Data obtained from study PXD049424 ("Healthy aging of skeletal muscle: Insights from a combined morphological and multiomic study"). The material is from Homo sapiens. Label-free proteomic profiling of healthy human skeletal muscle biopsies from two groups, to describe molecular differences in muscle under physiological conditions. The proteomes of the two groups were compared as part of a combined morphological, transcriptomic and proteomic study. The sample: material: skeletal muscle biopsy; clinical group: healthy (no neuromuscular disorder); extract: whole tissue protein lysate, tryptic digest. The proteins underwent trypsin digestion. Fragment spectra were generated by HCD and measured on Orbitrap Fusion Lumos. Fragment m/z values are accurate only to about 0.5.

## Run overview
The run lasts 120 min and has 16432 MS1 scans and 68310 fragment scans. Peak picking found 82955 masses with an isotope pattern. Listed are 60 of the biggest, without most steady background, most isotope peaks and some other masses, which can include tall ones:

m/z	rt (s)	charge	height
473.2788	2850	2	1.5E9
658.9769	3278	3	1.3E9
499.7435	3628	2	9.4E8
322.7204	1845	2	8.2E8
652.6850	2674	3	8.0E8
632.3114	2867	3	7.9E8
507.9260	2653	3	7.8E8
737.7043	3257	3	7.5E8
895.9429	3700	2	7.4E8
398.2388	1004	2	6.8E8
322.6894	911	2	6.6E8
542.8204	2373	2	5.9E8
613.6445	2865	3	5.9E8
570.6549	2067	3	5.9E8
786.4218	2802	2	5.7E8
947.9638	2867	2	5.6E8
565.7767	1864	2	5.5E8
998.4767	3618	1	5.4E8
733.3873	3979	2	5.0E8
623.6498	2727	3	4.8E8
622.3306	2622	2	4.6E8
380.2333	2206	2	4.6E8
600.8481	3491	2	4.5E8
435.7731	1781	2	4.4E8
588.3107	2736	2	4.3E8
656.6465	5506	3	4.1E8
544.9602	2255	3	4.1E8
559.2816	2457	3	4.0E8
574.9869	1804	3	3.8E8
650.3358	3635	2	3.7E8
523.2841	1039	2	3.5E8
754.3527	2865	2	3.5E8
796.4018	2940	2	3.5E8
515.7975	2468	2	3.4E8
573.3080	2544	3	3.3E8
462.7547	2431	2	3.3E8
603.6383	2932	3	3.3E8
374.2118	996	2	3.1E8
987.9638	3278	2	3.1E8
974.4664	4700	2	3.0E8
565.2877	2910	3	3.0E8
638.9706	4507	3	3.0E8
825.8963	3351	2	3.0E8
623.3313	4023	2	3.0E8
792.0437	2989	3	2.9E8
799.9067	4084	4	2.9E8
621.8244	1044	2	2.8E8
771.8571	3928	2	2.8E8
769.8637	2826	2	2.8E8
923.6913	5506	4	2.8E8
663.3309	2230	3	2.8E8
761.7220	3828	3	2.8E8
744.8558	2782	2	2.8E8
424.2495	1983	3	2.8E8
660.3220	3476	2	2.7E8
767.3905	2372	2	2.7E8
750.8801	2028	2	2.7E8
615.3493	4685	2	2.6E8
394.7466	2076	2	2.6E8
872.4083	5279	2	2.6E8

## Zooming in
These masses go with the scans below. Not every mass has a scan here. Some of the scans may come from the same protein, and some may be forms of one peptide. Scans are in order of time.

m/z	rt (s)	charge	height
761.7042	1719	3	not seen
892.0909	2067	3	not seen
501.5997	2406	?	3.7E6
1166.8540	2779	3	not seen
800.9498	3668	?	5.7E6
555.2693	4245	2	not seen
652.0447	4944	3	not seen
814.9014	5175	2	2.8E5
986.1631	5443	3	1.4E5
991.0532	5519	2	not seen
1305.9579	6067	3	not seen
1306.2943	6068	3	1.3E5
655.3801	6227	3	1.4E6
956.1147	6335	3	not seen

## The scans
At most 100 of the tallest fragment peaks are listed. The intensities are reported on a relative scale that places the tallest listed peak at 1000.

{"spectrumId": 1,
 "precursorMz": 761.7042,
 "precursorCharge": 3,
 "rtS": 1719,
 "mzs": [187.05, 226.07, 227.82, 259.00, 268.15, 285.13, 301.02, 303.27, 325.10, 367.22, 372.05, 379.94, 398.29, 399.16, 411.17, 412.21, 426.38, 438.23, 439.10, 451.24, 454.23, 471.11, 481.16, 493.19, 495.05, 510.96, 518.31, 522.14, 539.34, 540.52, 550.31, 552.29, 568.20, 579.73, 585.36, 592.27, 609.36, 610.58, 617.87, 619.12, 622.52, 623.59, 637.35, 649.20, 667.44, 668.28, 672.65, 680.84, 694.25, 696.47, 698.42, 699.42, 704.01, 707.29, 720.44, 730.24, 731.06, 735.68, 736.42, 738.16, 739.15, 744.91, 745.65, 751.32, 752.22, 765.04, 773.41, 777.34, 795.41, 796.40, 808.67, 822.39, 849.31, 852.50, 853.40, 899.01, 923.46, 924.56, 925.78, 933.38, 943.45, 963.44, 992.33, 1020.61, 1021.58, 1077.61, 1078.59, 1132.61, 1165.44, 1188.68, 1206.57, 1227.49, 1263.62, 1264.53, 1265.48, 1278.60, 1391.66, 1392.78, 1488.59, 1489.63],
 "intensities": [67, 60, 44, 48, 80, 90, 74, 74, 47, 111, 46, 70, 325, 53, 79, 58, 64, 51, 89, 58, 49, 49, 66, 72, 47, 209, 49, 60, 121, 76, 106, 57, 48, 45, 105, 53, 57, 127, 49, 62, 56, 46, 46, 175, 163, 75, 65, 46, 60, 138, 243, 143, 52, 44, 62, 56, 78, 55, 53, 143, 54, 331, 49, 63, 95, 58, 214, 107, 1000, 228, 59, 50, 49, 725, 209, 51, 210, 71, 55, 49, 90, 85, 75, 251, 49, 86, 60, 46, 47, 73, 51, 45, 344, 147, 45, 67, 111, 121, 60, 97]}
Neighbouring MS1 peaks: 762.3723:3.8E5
Explained peaks: 303.27 [y(3) +GVK]; 585.36 [y(6) +GPQ]; 698.42 [y(7) +P[Oxidation]]; 852.50 [y(9) +GP]; 923.46 [y(10) +A]; 1020.61 [y(11) +P]; 1077.61 [y(12) +G]; 539.34 [y(12)^2]; 1278.60 [y(15) +GGS]; 1391.66 [y(16) +P[Oxidation]]; 696.47 [y(16)^2]; 773.41 [y(18)^2 +GP]; 943.45 [y(22)^2]; 187.05 [b(2) +GE]; 301.02 [b(4) +GG]; 398.29 [b(5) +P]; 568.20 [b(7) +P[Oxidation]G]; 667.44 [b(8) +V]; 738.16 [b(9) +A]; 1206.57 [b(15)]; 1263.62 [b(16) +G]; 493.19 [b(6)-18]; 550.31 [b(7)-18]; 649.20 [b(8)-18]; 720.44 [b(9)-18]; 510.96 [y(11)^2 or b(6)]; 744.91 [y(17)^2 or b(19)^2]; 777.34 [b(10)-18 or y(8)-18]; 795.41 [y(8) or b(10)]; 399.16 [b(5) 13C]; 668.28 [b(8) 13C]; 699.42 [y(7) 13C]; 739.15 [b(9) 13C]; 853.40 [y(9) 13C]; 924.56 [y(10) 13C]; 1021.58 [y(11) 13C]; 1078.59 [y(12) 13C]; 1264.53 [b(16) 13C]; 1392.78 [y(16) 13C]
Putative IDs: {"GEGGPP[Oxidation]GVAGPP[Oxidation]GGSGPAGPP[Oxidation]GPQGVK": "70%"}

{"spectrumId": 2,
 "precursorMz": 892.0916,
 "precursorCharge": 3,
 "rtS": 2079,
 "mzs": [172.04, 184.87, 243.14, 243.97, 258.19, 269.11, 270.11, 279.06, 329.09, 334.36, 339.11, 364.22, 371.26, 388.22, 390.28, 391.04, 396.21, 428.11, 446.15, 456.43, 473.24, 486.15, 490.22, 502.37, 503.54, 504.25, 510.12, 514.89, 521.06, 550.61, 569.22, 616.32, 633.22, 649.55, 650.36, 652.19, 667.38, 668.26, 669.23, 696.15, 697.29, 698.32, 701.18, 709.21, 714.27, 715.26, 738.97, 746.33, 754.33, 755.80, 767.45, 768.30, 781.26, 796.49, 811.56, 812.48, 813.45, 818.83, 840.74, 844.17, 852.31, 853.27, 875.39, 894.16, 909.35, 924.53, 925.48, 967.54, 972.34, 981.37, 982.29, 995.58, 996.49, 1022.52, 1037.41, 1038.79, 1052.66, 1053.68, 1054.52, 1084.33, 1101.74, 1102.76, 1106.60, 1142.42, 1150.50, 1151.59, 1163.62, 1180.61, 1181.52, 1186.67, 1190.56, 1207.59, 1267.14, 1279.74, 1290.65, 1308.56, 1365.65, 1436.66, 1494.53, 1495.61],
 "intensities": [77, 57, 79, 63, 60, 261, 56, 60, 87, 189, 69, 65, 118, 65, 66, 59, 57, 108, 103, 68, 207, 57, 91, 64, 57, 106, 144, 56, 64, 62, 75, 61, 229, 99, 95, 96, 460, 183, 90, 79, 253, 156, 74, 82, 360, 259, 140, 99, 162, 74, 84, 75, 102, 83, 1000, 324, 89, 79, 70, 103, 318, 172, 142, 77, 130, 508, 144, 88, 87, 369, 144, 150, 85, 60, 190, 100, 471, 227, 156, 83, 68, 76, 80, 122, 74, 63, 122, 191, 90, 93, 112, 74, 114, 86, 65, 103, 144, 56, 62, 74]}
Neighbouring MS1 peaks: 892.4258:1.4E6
Explained peaks: 329.09 [y(3) +GPR]; 667.38 [y(7)]; 334.36 [y(7)^2]; 754.33 [y(8) +S]; 811.56 [y(9) +G]; 924.53 [y(10) +I]; 995.58 [y(11) +A]; 1052.66 [y(12) +G]; 1180.61 [y(13) +Q]; 1308.56 [y(14) +Q]; 1365.65 [y(15) +G]; 1436.66 [y(16) +A]; 767.45 [y(17)^2 +P]; 852.31 [y(19)^2 +P[Oxidation]G]; 981.37 [y(22)^2 +P[Oxidation]GS]; 1101.74 [y(25)^2 +P[Oxidation]GA]; 473.24 [b(5)]; 714.27 [b(8) +P[Oxidation]GA]; 1163.62 [y(13)-17]; 1290.65 [y(14)-18]; 569.22 [b(6)-17]; 697.29 [b(8)-17]; 738.97 [b(17)-18^2]; 668.26 [y(7) 13C]; 812.48 [y(9) 13C]; 925.48 [y(10) 13C]; 996.49 [y(11) 13C]; 1053.68 [y(12) 13C]; 1181.52 [y(13) 13C]
Putative IDs: {"GFPGNP[Oxidation]GAP[Oxidation]GSP[Oxidation]GPAGQQGAIGSP[Oxidation]GPAGPR": "65%"}

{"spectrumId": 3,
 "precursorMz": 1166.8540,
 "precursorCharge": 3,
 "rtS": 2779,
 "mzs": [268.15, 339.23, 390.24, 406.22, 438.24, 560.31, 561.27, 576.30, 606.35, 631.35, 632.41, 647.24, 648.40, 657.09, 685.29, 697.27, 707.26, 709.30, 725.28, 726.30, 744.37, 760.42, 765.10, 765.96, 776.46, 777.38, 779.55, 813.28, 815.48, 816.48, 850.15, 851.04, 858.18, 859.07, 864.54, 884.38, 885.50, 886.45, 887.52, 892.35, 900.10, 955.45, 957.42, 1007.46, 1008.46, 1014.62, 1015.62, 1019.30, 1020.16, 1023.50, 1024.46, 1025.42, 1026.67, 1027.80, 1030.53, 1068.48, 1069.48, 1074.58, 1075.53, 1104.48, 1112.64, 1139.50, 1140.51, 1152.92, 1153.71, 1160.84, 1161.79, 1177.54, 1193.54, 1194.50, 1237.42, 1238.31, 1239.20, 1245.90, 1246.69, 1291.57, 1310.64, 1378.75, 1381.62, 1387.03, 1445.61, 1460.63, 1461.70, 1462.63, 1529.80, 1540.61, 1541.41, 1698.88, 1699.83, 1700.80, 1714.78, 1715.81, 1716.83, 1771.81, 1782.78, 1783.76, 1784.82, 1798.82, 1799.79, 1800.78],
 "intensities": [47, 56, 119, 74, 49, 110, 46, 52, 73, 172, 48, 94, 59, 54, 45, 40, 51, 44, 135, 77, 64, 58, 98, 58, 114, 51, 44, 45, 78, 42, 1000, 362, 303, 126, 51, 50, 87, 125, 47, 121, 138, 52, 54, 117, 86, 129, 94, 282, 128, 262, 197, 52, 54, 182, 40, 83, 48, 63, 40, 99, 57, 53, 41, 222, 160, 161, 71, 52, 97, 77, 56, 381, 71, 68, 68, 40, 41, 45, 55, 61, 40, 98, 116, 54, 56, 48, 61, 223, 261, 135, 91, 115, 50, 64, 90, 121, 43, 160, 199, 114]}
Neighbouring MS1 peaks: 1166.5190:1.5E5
Explained peaks: 390.24 [y(4)]; 560.31 [y(6) +GI]; 631.35 [y(7) +A]; 744.37 [y(8) +I]; 815.48 [y(9) +A]; 957.42 [y(11) +AA]; 1014.62 [y(12) +G]; 1771.81 [y(21)]; 1238.31 [y(29)^2]; 1541.41 [y(35)^2]; 725.28 [b(8)]; 1023.50 [b(11) +P[+15.9949]GQ]; 1460.63 [b(16)]; 779.55 [b(17)^2 +P]; 864.54 [b(19)^2 +P[+15.9949]G]; 1798.82 [b(20) +A]; 900.10 [b(20)^2]; 707.26 [b(8)-18]; 1540.61 [b(17)-17]; 1699.83 [a(19)]; 886.45 [y(10) or y(21)^2]; 1193.54 [b(13) or b(27)^2]; 1160.84 [precursor-18^3]; 561.27 [y(6) 13C]; 632.41 [y(7) 13C]; 726.30 [b(8) 13C]; 816.48 [y(9) 13C]; 1015.62 [y(12) 13C]; 1024.46 [b(11) 13C]; 1799.79 [b(20) 13C]
Putative IDs: {"GSEGSP[+15.9949]GHP[+15.9949]GQP[+15.9949]GPP[+15.9949]GPP[+15.9949]GAP[+15.9949]GPCCGGVGAAAIAGIGGEK": "35%"}

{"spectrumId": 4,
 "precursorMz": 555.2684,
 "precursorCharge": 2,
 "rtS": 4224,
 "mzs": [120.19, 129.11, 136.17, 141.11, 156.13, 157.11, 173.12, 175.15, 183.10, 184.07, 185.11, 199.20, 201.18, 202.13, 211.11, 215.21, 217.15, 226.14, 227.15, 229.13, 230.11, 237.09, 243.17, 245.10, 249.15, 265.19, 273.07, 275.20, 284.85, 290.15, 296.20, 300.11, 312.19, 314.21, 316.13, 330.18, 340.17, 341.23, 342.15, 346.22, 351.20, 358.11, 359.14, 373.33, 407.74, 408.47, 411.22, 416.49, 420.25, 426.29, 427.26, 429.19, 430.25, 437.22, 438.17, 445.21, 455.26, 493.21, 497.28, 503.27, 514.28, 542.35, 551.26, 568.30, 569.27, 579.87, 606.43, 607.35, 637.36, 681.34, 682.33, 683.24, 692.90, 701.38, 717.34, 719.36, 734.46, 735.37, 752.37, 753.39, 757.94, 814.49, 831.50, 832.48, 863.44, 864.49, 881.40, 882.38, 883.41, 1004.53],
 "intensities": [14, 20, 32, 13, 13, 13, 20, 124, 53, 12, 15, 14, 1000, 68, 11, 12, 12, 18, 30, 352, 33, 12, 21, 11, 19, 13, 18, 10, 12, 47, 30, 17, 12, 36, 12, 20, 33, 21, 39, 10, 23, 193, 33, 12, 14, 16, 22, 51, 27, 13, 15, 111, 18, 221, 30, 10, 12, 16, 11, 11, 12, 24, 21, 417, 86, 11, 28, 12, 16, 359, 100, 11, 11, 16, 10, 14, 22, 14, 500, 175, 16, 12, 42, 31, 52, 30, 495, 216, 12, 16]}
Explained peaks: 175.15 [y(1) +R]; 290.15 [y(2) +D]; 437.22 [y(3) +F]; 568.30 [y(4) +M]; 681.34 [y(5) +L]; 752.37 [y(6) +A]; 881.40 [y(7) +E]; 229.13 [b(2) +DL]; 358.11 [b(3) +E]; 429.19 [b(4) +A]; 542.35 [b(5) +L]; 420.25 [y(3)-17]; 551.26 [y(4)-17]; 734.46 [y(6)-18]; 863.44 [y(7)-18]; 340.17 [b(3)-18]; 411.22 [b(4)-18]; 201.18 [a(2)]; 330.18 [a(3)]; 359.14 [b(3) 13C]; 430.25 [b(4) 13C]; 438.17 [y(3) 13C]; 569.27 [y(4) 13C]; 682.33 [y(5) 13C]; 753.39 [y(6) 13C]; 882.38 [y(7) 13C]
Putative IDs: {"DLEALMFDR": "99%"}

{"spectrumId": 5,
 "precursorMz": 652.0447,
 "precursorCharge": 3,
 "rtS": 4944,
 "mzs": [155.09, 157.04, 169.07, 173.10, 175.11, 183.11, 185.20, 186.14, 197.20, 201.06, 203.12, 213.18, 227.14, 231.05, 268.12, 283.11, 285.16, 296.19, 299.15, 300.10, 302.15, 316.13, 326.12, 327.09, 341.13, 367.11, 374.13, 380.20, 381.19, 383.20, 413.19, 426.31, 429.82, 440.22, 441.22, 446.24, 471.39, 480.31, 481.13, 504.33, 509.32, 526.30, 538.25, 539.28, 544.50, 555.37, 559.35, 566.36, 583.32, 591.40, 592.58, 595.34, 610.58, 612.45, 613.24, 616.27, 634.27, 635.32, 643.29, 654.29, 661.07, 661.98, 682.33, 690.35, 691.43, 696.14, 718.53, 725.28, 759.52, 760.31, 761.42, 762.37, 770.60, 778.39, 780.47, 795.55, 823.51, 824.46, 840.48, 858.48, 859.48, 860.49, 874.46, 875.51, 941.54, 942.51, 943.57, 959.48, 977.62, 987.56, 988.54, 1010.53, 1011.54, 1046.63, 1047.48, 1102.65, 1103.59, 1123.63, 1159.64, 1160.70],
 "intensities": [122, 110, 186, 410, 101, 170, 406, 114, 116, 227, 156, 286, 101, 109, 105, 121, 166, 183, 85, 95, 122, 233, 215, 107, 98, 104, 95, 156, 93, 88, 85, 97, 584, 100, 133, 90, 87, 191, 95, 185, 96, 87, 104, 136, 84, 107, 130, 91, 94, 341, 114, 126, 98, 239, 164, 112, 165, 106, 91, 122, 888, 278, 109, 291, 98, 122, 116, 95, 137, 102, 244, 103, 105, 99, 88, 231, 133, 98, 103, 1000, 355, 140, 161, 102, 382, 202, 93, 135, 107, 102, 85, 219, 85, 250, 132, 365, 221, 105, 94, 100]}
Explained peaks: 175.11 [y(1) +R]; 504.33 [y(4) +CII]; 591.40 [y(5) +S]; 690.35 [y(6) +V]; 761.42 [y(7) +A]; 858.48 [y(8) +P]; 429.82 [y(8)^2]; 959.48 [y(9) +T]; 480.31 [y(9)^2]; 1046.63 [y(10) +S]; 1159.64 [y(11) +L]; 213.18 [b(2) +LV]; 795.55 [b(8)]; 840.48 [y(8)-18]; 977.62 [b(10)-18]; 185.20 [a(2)]; 383.20 [b(4) or y(3)-18]; 682.33 [b(7) or b(14)^2]; 592.58 [y(5) 13C]; 691.43 [y(6) 13C]; 762.37 [y(7) 13C]; 859.48 [y(8) 13C]; 1047.48 [y(10) 13C]
Putative IDs: {"LVIGQNGILSTPAVSCIIR": "90%"}

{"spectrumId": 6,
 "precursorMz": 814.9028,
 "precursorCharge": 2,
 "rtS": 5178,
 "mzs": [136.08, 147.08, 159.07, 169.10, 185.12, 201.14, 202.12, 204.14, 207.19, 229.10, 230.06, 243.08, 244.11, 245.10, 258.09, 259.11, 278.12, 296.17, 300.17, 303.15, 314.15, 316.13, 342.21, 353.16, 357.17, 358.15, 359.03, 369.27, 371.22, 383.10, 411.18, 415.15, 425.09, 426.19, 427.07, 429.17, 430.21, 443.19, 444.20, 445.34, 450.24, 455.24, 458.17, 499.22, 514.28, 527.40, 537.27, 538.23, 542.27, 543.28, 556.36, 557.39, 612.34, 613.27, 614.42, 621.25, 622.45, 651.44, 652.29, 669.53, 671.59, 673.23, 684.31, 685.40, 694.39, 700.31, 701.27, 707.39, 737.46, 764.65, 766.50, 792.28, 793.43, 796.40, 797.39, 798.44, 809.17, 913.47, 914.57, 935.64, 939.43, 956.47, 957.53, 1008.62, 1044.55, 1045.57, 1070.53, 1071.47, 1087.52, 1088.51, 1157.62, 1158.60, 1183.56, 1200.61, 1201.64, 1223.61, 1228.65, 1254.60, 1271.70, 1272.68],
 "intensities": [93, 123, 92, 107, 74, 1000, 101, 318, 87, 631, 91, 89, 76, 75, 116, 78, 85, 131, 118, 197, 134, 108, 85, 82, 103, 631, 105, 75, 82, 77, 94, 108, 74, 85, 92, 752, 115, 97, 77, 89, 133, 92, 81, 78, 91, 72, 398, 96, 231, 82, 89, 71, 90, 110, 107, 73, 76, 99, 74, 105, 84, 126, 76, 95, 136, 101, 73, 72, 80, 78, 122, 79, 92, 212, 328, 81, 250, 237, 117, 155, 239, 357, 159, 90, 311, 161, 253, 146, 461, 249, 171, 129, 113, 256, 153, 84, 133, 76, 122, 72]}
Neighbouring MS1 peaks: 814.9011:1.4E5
Compared with scan 4, the neutral mass is about 519.27 Da heavier. Shared peaks include that scan's b(2), b(3), b(4) and b(5). Shifted by that mass: that scan's y(1) to 694.39 (y(6) here), y(3) to 956.47 (y(8) here), y(4) to 1087.52 (y(9) here), y(5) to 1200.61 (y(10) here), y(6) to 1271.70 (y(11) here).
Explained peaks: 147.08 [y(1) +K]; 204.14 [y(2) +G]; 303.15 [y(3) +V]; 450.24 [y(4) +F]; 537.27 [y(5) +S]; 694.39 [y(6) +R[Deamidated]]; 956.47 [y(8) +FD]; 1087.52 [y(9) +M]; 1200.61 [y(10) +L]; 1271.70 [y(11) +A]; 229.10 [b(2) +DL]; 358.15 [b(3) +E]; 429.17 [b(4) +A]; 542.27 [b(5) +L]; 673.23 [b(6) +M]; 939.43 [y(8)-17]; 1070.53 [y(9)-17]; 1183.56 [y(10)-17]; 1254.60 [y(11)-17]; 411.18 [b(4)-18]; 201.14 [a(2)]; 514.28 [a(5)]; 359.03 [b(3) 13C]; 430.21 [b(4) 13C]; 538.23 [y(5) 13C]; 543.28 [b(5) 13C]; 957.53 [y(8) 13C]; 1071.47 [y(9)-17 13C]; 1088.51 [y(9) 13C]; 1201.64 [y(10) 13C]; 1272.68 [y(11) 13C]
Putative IDs: {"DLEALMFDR[Deamidated]SFVGK": "90%"}

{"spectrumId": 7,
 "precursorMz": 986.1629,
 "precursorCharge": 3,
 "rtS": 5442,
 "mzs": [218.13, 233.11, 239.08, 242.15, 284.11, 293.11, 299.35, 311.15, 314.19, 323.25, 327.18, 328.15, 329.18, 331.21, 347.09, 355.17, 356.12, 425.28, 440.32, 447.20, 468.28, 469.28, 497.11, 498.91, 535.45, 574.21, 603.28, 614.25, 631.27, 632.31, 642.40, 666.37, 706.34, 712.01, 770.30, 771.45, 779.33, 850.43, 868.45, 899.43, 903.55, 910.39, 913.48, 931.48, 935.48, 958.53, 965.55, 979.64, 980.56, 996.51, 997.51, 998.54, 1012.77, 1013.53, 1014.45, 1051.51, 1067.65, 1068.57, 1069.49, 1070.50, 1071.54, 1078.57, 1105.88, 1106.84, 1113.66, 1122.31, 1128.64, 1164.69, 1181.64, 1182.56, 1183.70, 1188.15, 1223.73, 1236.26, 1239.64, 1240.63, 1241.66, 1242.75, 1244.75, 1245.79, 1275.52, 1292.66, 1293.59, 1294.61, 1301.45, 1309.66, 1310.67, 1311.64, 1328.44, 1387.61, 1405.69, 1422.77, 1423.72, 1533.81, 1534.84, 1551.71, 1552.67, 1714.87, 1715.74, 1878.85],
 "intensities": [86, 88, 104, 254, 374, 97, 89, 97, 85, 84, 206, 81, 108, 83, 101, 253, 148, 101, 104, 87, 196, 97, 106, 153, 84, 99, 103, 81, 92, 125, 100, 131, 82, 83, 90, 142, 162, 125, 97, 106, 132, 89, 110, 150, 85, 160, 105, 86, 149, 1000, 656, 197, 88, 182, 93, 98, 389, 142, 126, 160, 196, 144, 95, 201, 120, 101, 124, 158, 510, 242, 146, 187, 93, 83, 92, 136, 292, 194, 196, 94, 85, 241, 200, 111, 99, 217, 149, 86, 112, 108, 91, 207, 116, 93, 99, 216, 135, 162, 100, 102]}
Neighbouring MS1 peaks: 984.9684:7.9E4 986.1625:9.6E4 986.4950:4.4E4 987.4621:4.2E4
Explained peaks: 218.13 [y(2) +AK]; 331.21 [y(3) +L]; 642.40 [y(6) +ACH]; 770.30 [y(7) +Q]; 899.43 [y(8) +E]; 996.51 [y(9) +P]; 498.91 [y(9)^2]; 1067.65 [y(10) +A]; 1181.64 [y(11) +N]; 1309.66 [y(12) +Q]; 1422.77 [y(13) +I]; 712.01 [y(13)^2]; 1551.71 [y(14) +E]; 1714.87 [y(15) +Y]; 1301.45 [y(22)^2]; 284.11 [b(3) +LGL]; 355.17 [b(4) +A]; 931.48 [b(9)]; 1078.57 [b(10) +F]; 1241.66 [b(11) +Y]; 1533.81 [b(13) +YE]; 980.56 [b(17)^2]; 314.19 [y(3)-17]; 913.48 [b(9)-18]; 440.32 [a(5)]; 903.55 [a(9)]; 468.28 [y(4) or b(5)]; 1244.75 [y(21)^2 or b(22)^2]; 997.51 [y(9) 13C]; 1068.57 [y(10) 13C]; 1182.56 [y(11) 13C]; 1242.75 [b(11) 13C]; 1310.67 [y(12) 13C]; 1423.72 [y(13) 13C]; 1552.67 [y(14) 13C]; 1715.74 [y(15) 13C]
Putative IDs: {"LGLALNYSVFYYEIQNAPEQACHLAK as its M+1 isotope": "75%", "LGLALNYSVFYYEIQN[+0.9840]APEQACHLAK": "5%"}

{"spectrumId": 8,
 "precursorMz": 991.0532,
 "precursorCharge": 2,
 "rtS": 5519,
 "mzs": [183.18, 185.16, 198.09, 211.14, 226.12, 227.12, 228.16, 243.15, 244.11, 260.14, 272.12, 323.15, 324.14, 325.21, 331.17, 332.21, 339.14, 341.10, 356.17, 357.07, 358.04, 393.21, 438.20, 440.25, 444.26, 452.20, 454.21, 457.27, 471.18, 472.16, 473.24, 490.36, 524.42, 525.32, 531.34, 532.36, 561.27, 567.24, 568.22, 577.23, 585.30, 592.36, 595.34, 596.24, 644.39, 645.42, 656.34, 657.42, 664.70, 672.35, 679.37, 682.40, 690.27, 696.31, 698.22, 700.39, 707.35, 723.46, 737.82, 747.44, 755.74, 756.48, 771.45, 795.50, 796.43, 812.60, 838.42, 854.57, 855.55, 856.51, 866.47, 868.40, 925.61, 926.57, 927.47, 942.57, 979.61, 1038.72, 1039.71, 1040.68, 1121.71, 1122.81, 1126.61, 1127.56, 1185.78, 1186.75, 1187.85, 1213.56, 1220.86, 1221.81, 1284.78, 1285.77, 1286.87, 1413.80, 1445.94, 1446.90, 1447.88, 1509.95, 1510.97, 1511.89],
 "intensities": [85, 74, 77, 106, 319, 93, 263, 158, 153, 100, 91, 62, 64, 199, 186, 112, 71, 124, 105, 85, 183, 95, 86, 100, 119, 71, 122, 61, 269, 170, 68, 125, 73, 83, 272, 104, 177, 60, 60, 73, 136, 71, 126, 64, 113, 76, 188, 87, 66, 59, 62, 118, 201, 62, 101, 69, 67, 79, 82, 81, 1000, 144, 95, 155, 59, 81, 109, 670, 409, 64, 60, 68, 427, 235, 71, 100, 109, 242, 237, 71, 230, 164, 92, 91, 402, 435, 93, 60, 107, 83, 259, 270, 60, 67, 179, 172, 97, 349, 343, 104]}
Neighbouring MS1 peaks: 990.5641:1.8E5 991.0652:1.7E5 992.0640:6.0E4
Explained peaks: 260.14 [y(2) +LK]; 331.17 [y(3) +A]; 444.26 [y(4) +I]; 531.34 [y(5) +S]; 644.39 [y(6) +I]; 854.57 [y(8) +PL]; 925.61 [y(9) +A]; 1038.72 [y(10) +L]; 1185.78 [y(11) +M[Oxidation]]; 1284.78 [y(12) +V]; 1413.80 [y(13) +Q[Deamidated]]; 707.35 [y(13)^2]; 755.74 [y(14)^2 +P]; 228.16 [b(2) +IN]; 356.17 [b(3) +Q]; 471.18 [b(4) +D]; 796.43 [b(7) +PQ[Deamidated]V]; 243.15 [y(2)-17]; 211.14 [b(2)-17]; 339.14 [b(3)-17]; 454.21 [b(4)-17]; 679.37 [b(6)-18]; 532.36 [y(5) 13C]; 855.55 [y(8) 13C]; 926.57 [y(9) 13C]
Putative IDs: {"INQDPQ[Deamidated]VM[Oxidation]LAPLISIALK": "50%"}

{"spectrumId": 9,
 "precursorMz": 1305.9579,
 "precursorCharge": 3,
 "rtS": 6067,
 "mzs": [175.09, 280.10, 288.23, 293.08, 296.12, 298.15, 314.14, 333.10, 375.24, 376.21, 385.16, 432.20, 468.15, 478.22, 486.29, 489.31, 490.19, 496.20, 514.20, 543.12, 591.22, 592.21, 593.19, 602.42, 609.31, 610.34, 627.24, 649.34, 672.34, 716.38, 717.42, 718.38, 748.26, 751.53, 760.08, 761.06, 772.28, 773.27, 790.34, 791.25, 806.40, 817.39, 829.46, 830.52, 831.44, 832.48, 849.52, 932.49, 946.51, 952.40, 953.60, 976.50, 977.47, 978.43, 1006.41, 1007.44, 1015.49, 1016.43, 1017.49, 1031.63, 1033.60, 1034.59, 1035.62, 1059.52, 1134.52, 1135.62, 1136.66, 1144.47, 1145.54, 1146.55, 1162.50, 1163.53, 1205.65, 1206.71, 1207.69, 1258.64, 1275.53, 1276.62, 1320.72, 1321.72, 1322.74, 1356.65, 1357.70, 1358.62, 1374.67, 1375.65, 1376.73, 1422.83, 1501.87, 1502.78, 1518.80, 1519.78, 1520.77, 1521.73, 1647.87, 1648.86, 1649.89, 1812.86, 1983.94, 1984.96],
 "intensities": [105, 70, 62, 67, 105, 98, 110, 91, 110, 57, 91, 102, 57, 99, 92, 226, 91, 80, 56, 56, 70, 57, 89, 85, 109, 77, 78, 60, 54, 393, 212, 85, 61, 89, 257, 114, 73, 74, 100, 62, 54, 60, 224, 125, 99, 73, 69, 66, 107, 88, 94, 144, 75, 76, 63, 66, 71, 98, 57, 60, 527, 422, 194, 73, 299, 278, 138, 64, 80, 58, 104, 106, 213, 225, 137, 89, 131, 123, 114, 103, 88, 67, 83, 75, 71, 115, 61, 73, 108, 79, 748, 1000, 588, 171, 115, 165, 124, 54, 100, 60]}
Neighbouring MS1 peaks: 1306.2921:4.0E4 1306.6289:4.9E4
Explained peaks: 175.09 [y(1) +R]; 288.23 [y(2) +L]; 375.24 [y(3) +S]; 489.31 [y(4) +N]; 602.42 [y(5) +I]; 716.38 [y(6) +N]; 829.46 [y(7) +I]; 976.50 [y(8) +F]; 1033.60 [y(9) +G]; 1205.65 [y(11) +AT]; 1320.72 [y(12) +D]; 1518.80 [y(14) +PT]; 760.08 [y(14)^2]; 1647.87 [y(15) +E]; 314.14 [b(3) +ESP]; 514.20 [b(5) +LS]; 627.24 [b(6) +L]; 790.34 [b(7) +Y]; 1275.53 [b(11)]; 1374.67 [b(12) +V]; 296.12 [b(3)-18]; 496.20 [b(5)-18]; 609.31 [b(6)-18]; 772.28 [b(7)-18]; 1016.43 [b(9)-17]; 1144.47 [b(10)-18]; 1145.54 [b(10)-17]; 1258.64 [b(11)-17]; 1356.65 [b(12)-18]; 1357.70 [b(12)-17]; 1648.86 [b(30)-18^2]; 1134.52 [y(10) or a(10)]; 1162.50 [b(10) or y(21)^2]; 490.19 [y(4) 13C]; 717.42 [y(6) 13C]; 791.25 [b(7) 13C]; 830.52 [y(7) 13C]; 977.47 [y(8) 13C]; 1017.49 [b(9)-17 13C]; 1034.59 [y(9) 13C]; 1146.55 [b(10)-17 13C]; 1276.62 [b(11) 13C]; 1321.72 [y(12) 13C]; 1358.62 [b(12)-17 13C]
Putative IDs: {"ESPLSLYNEELVSMNVQGDYEPTDATGFININSLR": "99%"}

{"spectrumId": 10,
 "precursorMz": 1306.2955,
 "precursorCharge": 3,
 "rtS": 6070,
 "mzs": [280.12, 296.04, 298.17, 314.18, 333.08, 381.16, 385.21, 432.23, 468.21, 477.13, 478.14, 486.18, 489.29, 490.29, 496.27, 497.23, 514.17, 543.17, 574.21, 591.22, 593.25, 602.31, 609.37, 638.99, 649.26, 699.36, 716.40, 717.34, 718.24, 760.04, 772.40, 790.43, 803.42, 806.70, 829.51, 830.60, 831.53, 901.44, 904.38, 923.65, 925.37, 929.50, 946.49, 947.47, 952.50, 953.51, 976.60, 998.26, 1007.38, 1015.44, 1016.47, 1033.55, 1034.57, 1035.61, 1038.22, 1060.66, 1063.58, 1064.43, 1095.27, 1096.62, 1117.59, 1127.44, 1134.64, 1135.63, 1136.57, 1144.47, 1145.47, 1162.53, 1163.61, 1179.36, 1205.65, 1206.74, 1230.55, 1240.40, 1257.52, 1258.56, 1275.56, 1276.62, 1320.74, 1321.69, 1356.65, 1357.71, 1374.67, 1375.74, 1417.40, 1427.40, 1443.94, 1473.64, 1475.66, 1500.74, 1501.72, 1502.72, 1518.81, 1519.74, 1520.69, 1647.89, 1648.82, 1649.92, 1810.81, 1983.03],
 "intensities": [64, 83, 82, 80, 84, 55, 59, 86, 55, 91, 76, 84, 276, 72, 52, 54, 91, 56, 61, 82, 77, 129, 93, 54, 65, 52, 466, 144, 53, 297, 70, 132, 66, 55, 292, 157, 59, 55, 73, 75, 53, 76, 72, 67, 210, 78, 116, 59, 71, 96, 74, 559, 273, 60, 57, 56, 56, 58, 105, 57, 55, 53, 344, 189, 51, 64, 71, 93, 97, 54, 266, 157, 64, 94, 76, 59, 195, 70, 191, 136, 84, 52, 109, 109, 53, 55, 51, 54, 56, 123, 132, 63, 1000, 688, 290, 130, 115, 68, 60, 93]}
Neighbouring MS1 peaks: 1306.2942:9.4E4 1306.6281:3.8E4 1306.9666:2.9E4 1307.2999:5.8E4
Explained peaks: 489.29 [y(4)]; 602.31 [y(5) +I]; 716.40 [y(6) +N]; 829.51 [y(7) +I]; 976.60 [y(8) +F]; 1134.64 [y(10) +TG]; 1205.65 [y(11) +A]; 1320.74 [y(12) +D]; 1518.81 [y(14) +PT]; 760.04 [y(14)^2]; 1647.89 [y(15) +E]; 1810.81 [y(16) +Y]; 1983.03 [y(18) +GD]; 314.18 [b(3) +ESP]; 514.17 [b(5) +LS]; 790.43 [b(7) +LY]; 904.38 [b(8) +N]; 1275.56 [b(11) +EEL]; 1374.67 [b(12) +V]; 699.36 [y(6)-17]; 1117.59 [y(10)-17]; 1500.74 [y(14)-18]; 1501.72 [y(14)-17]; 1096.62 [y(20)-18^2]; 496.27 [b(5)-18]; 609.37 [b(6)-18]; 772.40 [b(7)-18]; 1015.44 [b(9)-18]; 1144.47 [b(10)-18]; 1145.47 [b(10)-17]; 1257.52 [b(11)-18]; 486.18 [a(5)]; 1033.55 [y(9) or b(9)]; 1162.53 [b(10) or y(21)^2]; 490.29 [y(4) 13C]; 717.34 [y(6) 13C]; 830.60 [y(7) 13C]; 1135.63 [y(10) 13C]; 1206.74 [y(11) 13C]; 1276.62 [b(11) 13C]; 1321.69 [y(12) 13C]; 1375.74 [b(12) 13C]; 1502.72 [y(14)-17 13C]; 1519.74 [y(14) 13C]; 1648.82 [y(15) 13C]
Putative IDs: {"ESPLSLYNEELVSMNVQGDYEPTDATGFININSLR as its M+1 isotope": "75%", "ESPLSLYNEELVSMN[Deamidated]VQGDYEPTDATGFININSLR": "5%"}

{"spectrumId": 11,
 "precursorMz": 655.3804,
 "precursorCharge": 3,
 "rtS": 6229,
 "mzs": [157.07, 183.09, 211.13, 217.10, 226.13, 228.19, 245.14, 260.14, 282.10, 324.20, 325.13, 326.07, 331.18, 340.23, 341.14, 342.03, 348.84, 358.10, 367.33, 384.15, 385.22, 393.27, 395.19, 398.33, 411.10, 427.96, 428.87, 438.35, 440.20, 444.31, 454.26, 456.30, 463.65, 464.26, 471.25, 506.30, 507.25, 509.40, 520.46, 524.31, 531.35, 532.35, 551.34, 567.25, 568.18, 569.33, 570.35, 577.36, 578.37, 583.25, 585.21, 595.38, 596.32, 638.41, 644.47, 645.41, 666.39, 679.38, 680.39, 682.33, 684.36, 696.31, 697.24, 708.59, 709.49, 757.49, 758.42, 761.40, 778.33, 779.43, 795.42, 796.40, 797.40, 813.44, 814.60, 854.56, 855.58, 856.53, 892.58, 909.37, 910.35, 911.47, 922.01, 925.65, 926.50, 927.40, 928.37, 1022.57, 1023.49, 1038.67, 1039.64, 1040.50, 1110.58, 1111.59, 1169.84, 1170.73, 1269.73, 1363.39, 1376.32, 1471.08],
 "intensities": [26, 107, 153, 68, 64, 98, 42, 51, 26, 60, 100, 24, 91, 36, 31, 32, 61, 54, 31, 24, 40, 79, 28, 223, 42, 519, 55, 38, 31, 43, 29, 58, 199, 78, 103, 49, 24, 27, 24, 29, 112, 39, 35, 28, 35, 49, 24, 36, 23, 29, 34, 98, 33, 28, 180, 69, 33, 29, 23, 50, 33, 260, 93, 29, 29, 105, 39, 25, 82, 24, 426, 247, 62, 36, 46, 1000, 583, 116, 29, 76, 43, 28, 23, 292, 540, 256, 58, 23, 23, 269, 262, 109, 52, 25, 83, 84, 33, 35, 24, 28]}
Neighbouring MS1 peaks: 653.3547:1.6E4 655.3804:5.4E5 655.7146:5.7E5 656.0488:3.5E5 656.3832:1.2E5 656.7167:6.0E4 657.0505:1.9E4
Explained peaks: 260.14 [y(2) +LK]; 331.18 [y(3) +A]; 444.31 [y(4) +I]; 531.35 [y(5) +S]; 644.47 [y(6) +I]; 757.49 [y(7) +L]; 854.56 [y(8) +P]; 427.96 [y(8)^2]; 925.65 [y(9) +A]; 1038.67 [y(10) +L]; 1169.84 [y(11) +M]; 228.19 [b(2) +IN]; 471.25 [b(4) +QD]; 696.31 [b(6) +PQ]; 795.42 [b(7) +V]; 398.33 [b(7)^2]; 926.50 [b(8) +M]; 1110.58 [b(10) +LA]; 211.13 [b(2)-17]; 679.38 [b(6)-17]; 778.33 [b(7)-17]; 1022.57 [b(9)-17]; 595.38 [b(11)-18^2]; 463.65 [y(9)^2 or b(8)^2]; 532.35 [y(5) 13C]; 645.41 [y(6) 13C]; 697.24 [b(6) 13C]; 758.42 [y(7) 13C]; 779.43 [b(7)-17 13C]; 796.40 [b(7) 13C]; 855.58 [y(8) 13C]; 927.40 [b(8) 13C]; 1111.59 [b(10) 13C]
Putative IDs: {"INQDPQVMLAPLISIALK": "99%"}

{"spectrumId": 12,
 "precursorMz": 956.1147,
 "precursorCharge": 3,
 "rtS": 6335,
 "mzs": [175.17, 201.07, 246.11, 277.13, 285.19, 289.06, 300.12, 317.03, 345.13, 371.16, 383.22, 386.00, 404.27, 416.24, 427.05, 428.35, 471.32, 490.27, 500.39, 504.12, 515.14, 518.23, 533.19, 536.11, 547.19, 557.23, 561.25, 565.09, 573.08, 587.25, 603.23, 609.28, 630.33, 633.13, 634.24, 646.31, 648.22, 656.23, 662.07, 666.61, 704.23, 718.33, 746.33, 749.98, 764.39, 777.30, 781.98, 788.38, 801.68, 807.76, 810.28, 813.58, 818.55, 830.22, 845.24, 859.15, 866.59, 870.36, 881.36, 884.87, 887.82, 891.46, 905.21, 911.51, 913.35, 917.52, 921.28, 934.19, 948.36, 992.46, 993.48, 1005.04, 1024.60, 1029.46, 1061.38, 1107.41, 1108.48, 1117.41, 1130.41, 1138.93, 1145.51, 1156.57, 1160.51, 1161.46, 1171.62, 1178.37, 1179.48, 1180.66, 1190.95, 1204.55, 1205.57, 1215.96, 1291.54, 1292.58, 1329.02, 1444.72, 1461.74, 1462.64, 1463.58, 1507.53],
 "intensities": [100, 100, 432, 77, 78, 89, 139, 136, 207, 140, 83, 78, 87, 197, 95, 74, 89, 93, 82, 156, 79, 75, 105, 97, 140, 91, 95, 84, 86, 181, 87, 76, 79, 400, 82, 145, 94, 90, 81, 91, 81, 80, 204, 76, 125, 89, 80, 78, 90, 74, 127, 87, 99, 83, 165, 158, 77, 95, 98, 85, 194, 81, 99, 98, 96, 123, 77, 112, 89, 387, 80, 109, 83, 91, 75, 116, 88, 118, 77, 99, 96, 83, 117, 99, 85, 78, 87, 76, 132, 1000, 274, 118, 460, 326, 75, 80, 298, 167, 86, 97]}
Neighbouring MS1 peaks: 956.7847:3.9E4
Explained peaks: 404.27 [y(4)]; 533.19 [y(5) +E]; 648.22 [y(6) +D]; 777.30 [y(7) +E]; 992.46 [y(9) +SQ]; 1107.41 [y(10) +D]; 1204.55 [y(11) +P]; 1291.54 [y(12) +S]; 646.31 [y(12)^2]; 1461.74 [y(14) +GL]; 1160.51 [y(21)^2]; 246.11 [b(2) +MN]; 345.13 [b(3) +V]; 416.24 [b(4) +A]; 547.19 [b(5) +M]; 917.52 [b(8) +PSW]; 1179.48 [b(10) +FD]; 630.33 [y(6)-18]; 993.48 [y(9) 13C]; 1108.48 [y(10) 13C]; 1180.66 [b(10) 13C]; 1205.57 [y(11) 13C]
Putative IDs: {"MNVAMPSWFDIIGLSPDSQEDESGIK": "99%"}

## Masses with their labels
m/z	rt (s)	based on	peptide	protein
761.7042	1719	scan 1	GEGGPP[Oxidation]GVAGPP[Oxidation]GGSGPAGPP[Oxidation]GPQGVK (uncertain)	COL3A1, if the peptide is right
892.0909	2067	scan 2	GFPGNP[Oxidation]GAP[Oxidation]GSP[Oxidation]GPAGQQGAIGSP[Oxidation]GPAGPR (uncertain)	COL3A1, if the peptide is right
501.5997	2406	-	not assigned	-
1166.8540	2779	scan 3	GSEGSP[+15.9949]GHP[+15.9949]GQP[+15.9949]GPP[+15.9949]GPP[+15.9949]GAP[+15.9949]GPCCGGVGAAAIAGIGGEK (only a guess)	COL3A1, if the peptide is right
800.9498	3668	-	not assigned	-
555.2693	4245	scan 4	DLEALMFDR	PGM1
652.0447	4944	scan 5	LVIGQNGILSTPAVSCIIR	PGM1
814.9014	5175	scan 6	DLEALMFDR[Deamidated]SFVGK	PGM1
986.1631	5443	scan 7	LGLALNYSVFYYEIQNAPEQACHLAK as its M+1 isotope (modification uncertain)	YWHAG
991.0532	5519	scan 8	INQDPQ[Deamidated]VM[Oxidation]LAPLISIALK (only a guess)	PGM1, if the peptide is right
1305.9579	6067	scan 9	ESPLSLYNEELVSMNVQGDYEPTDATGFININSLR	ASS1
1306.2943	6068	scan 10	ESPLSLYNEELVSMNVQGDYEPTDATGFININSLR as its M+1 isotope (uncertain)	ASS1, if the peptide is right
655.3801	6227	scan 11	INQDPQVMLAPLISIALK	PGM1
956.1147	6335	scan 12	MNVAMPSWFDIIGLSPDSQEDESGIK	LYPLA1

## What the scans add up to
- Scans 4, 5, 6 and 11: 4 peptides of Phosphoglucomutase-1 (PGM1, P36871). These scans cover residues 86-104, 444-457 and 528-545 of its 562 residues. Scan 8 may belong here too.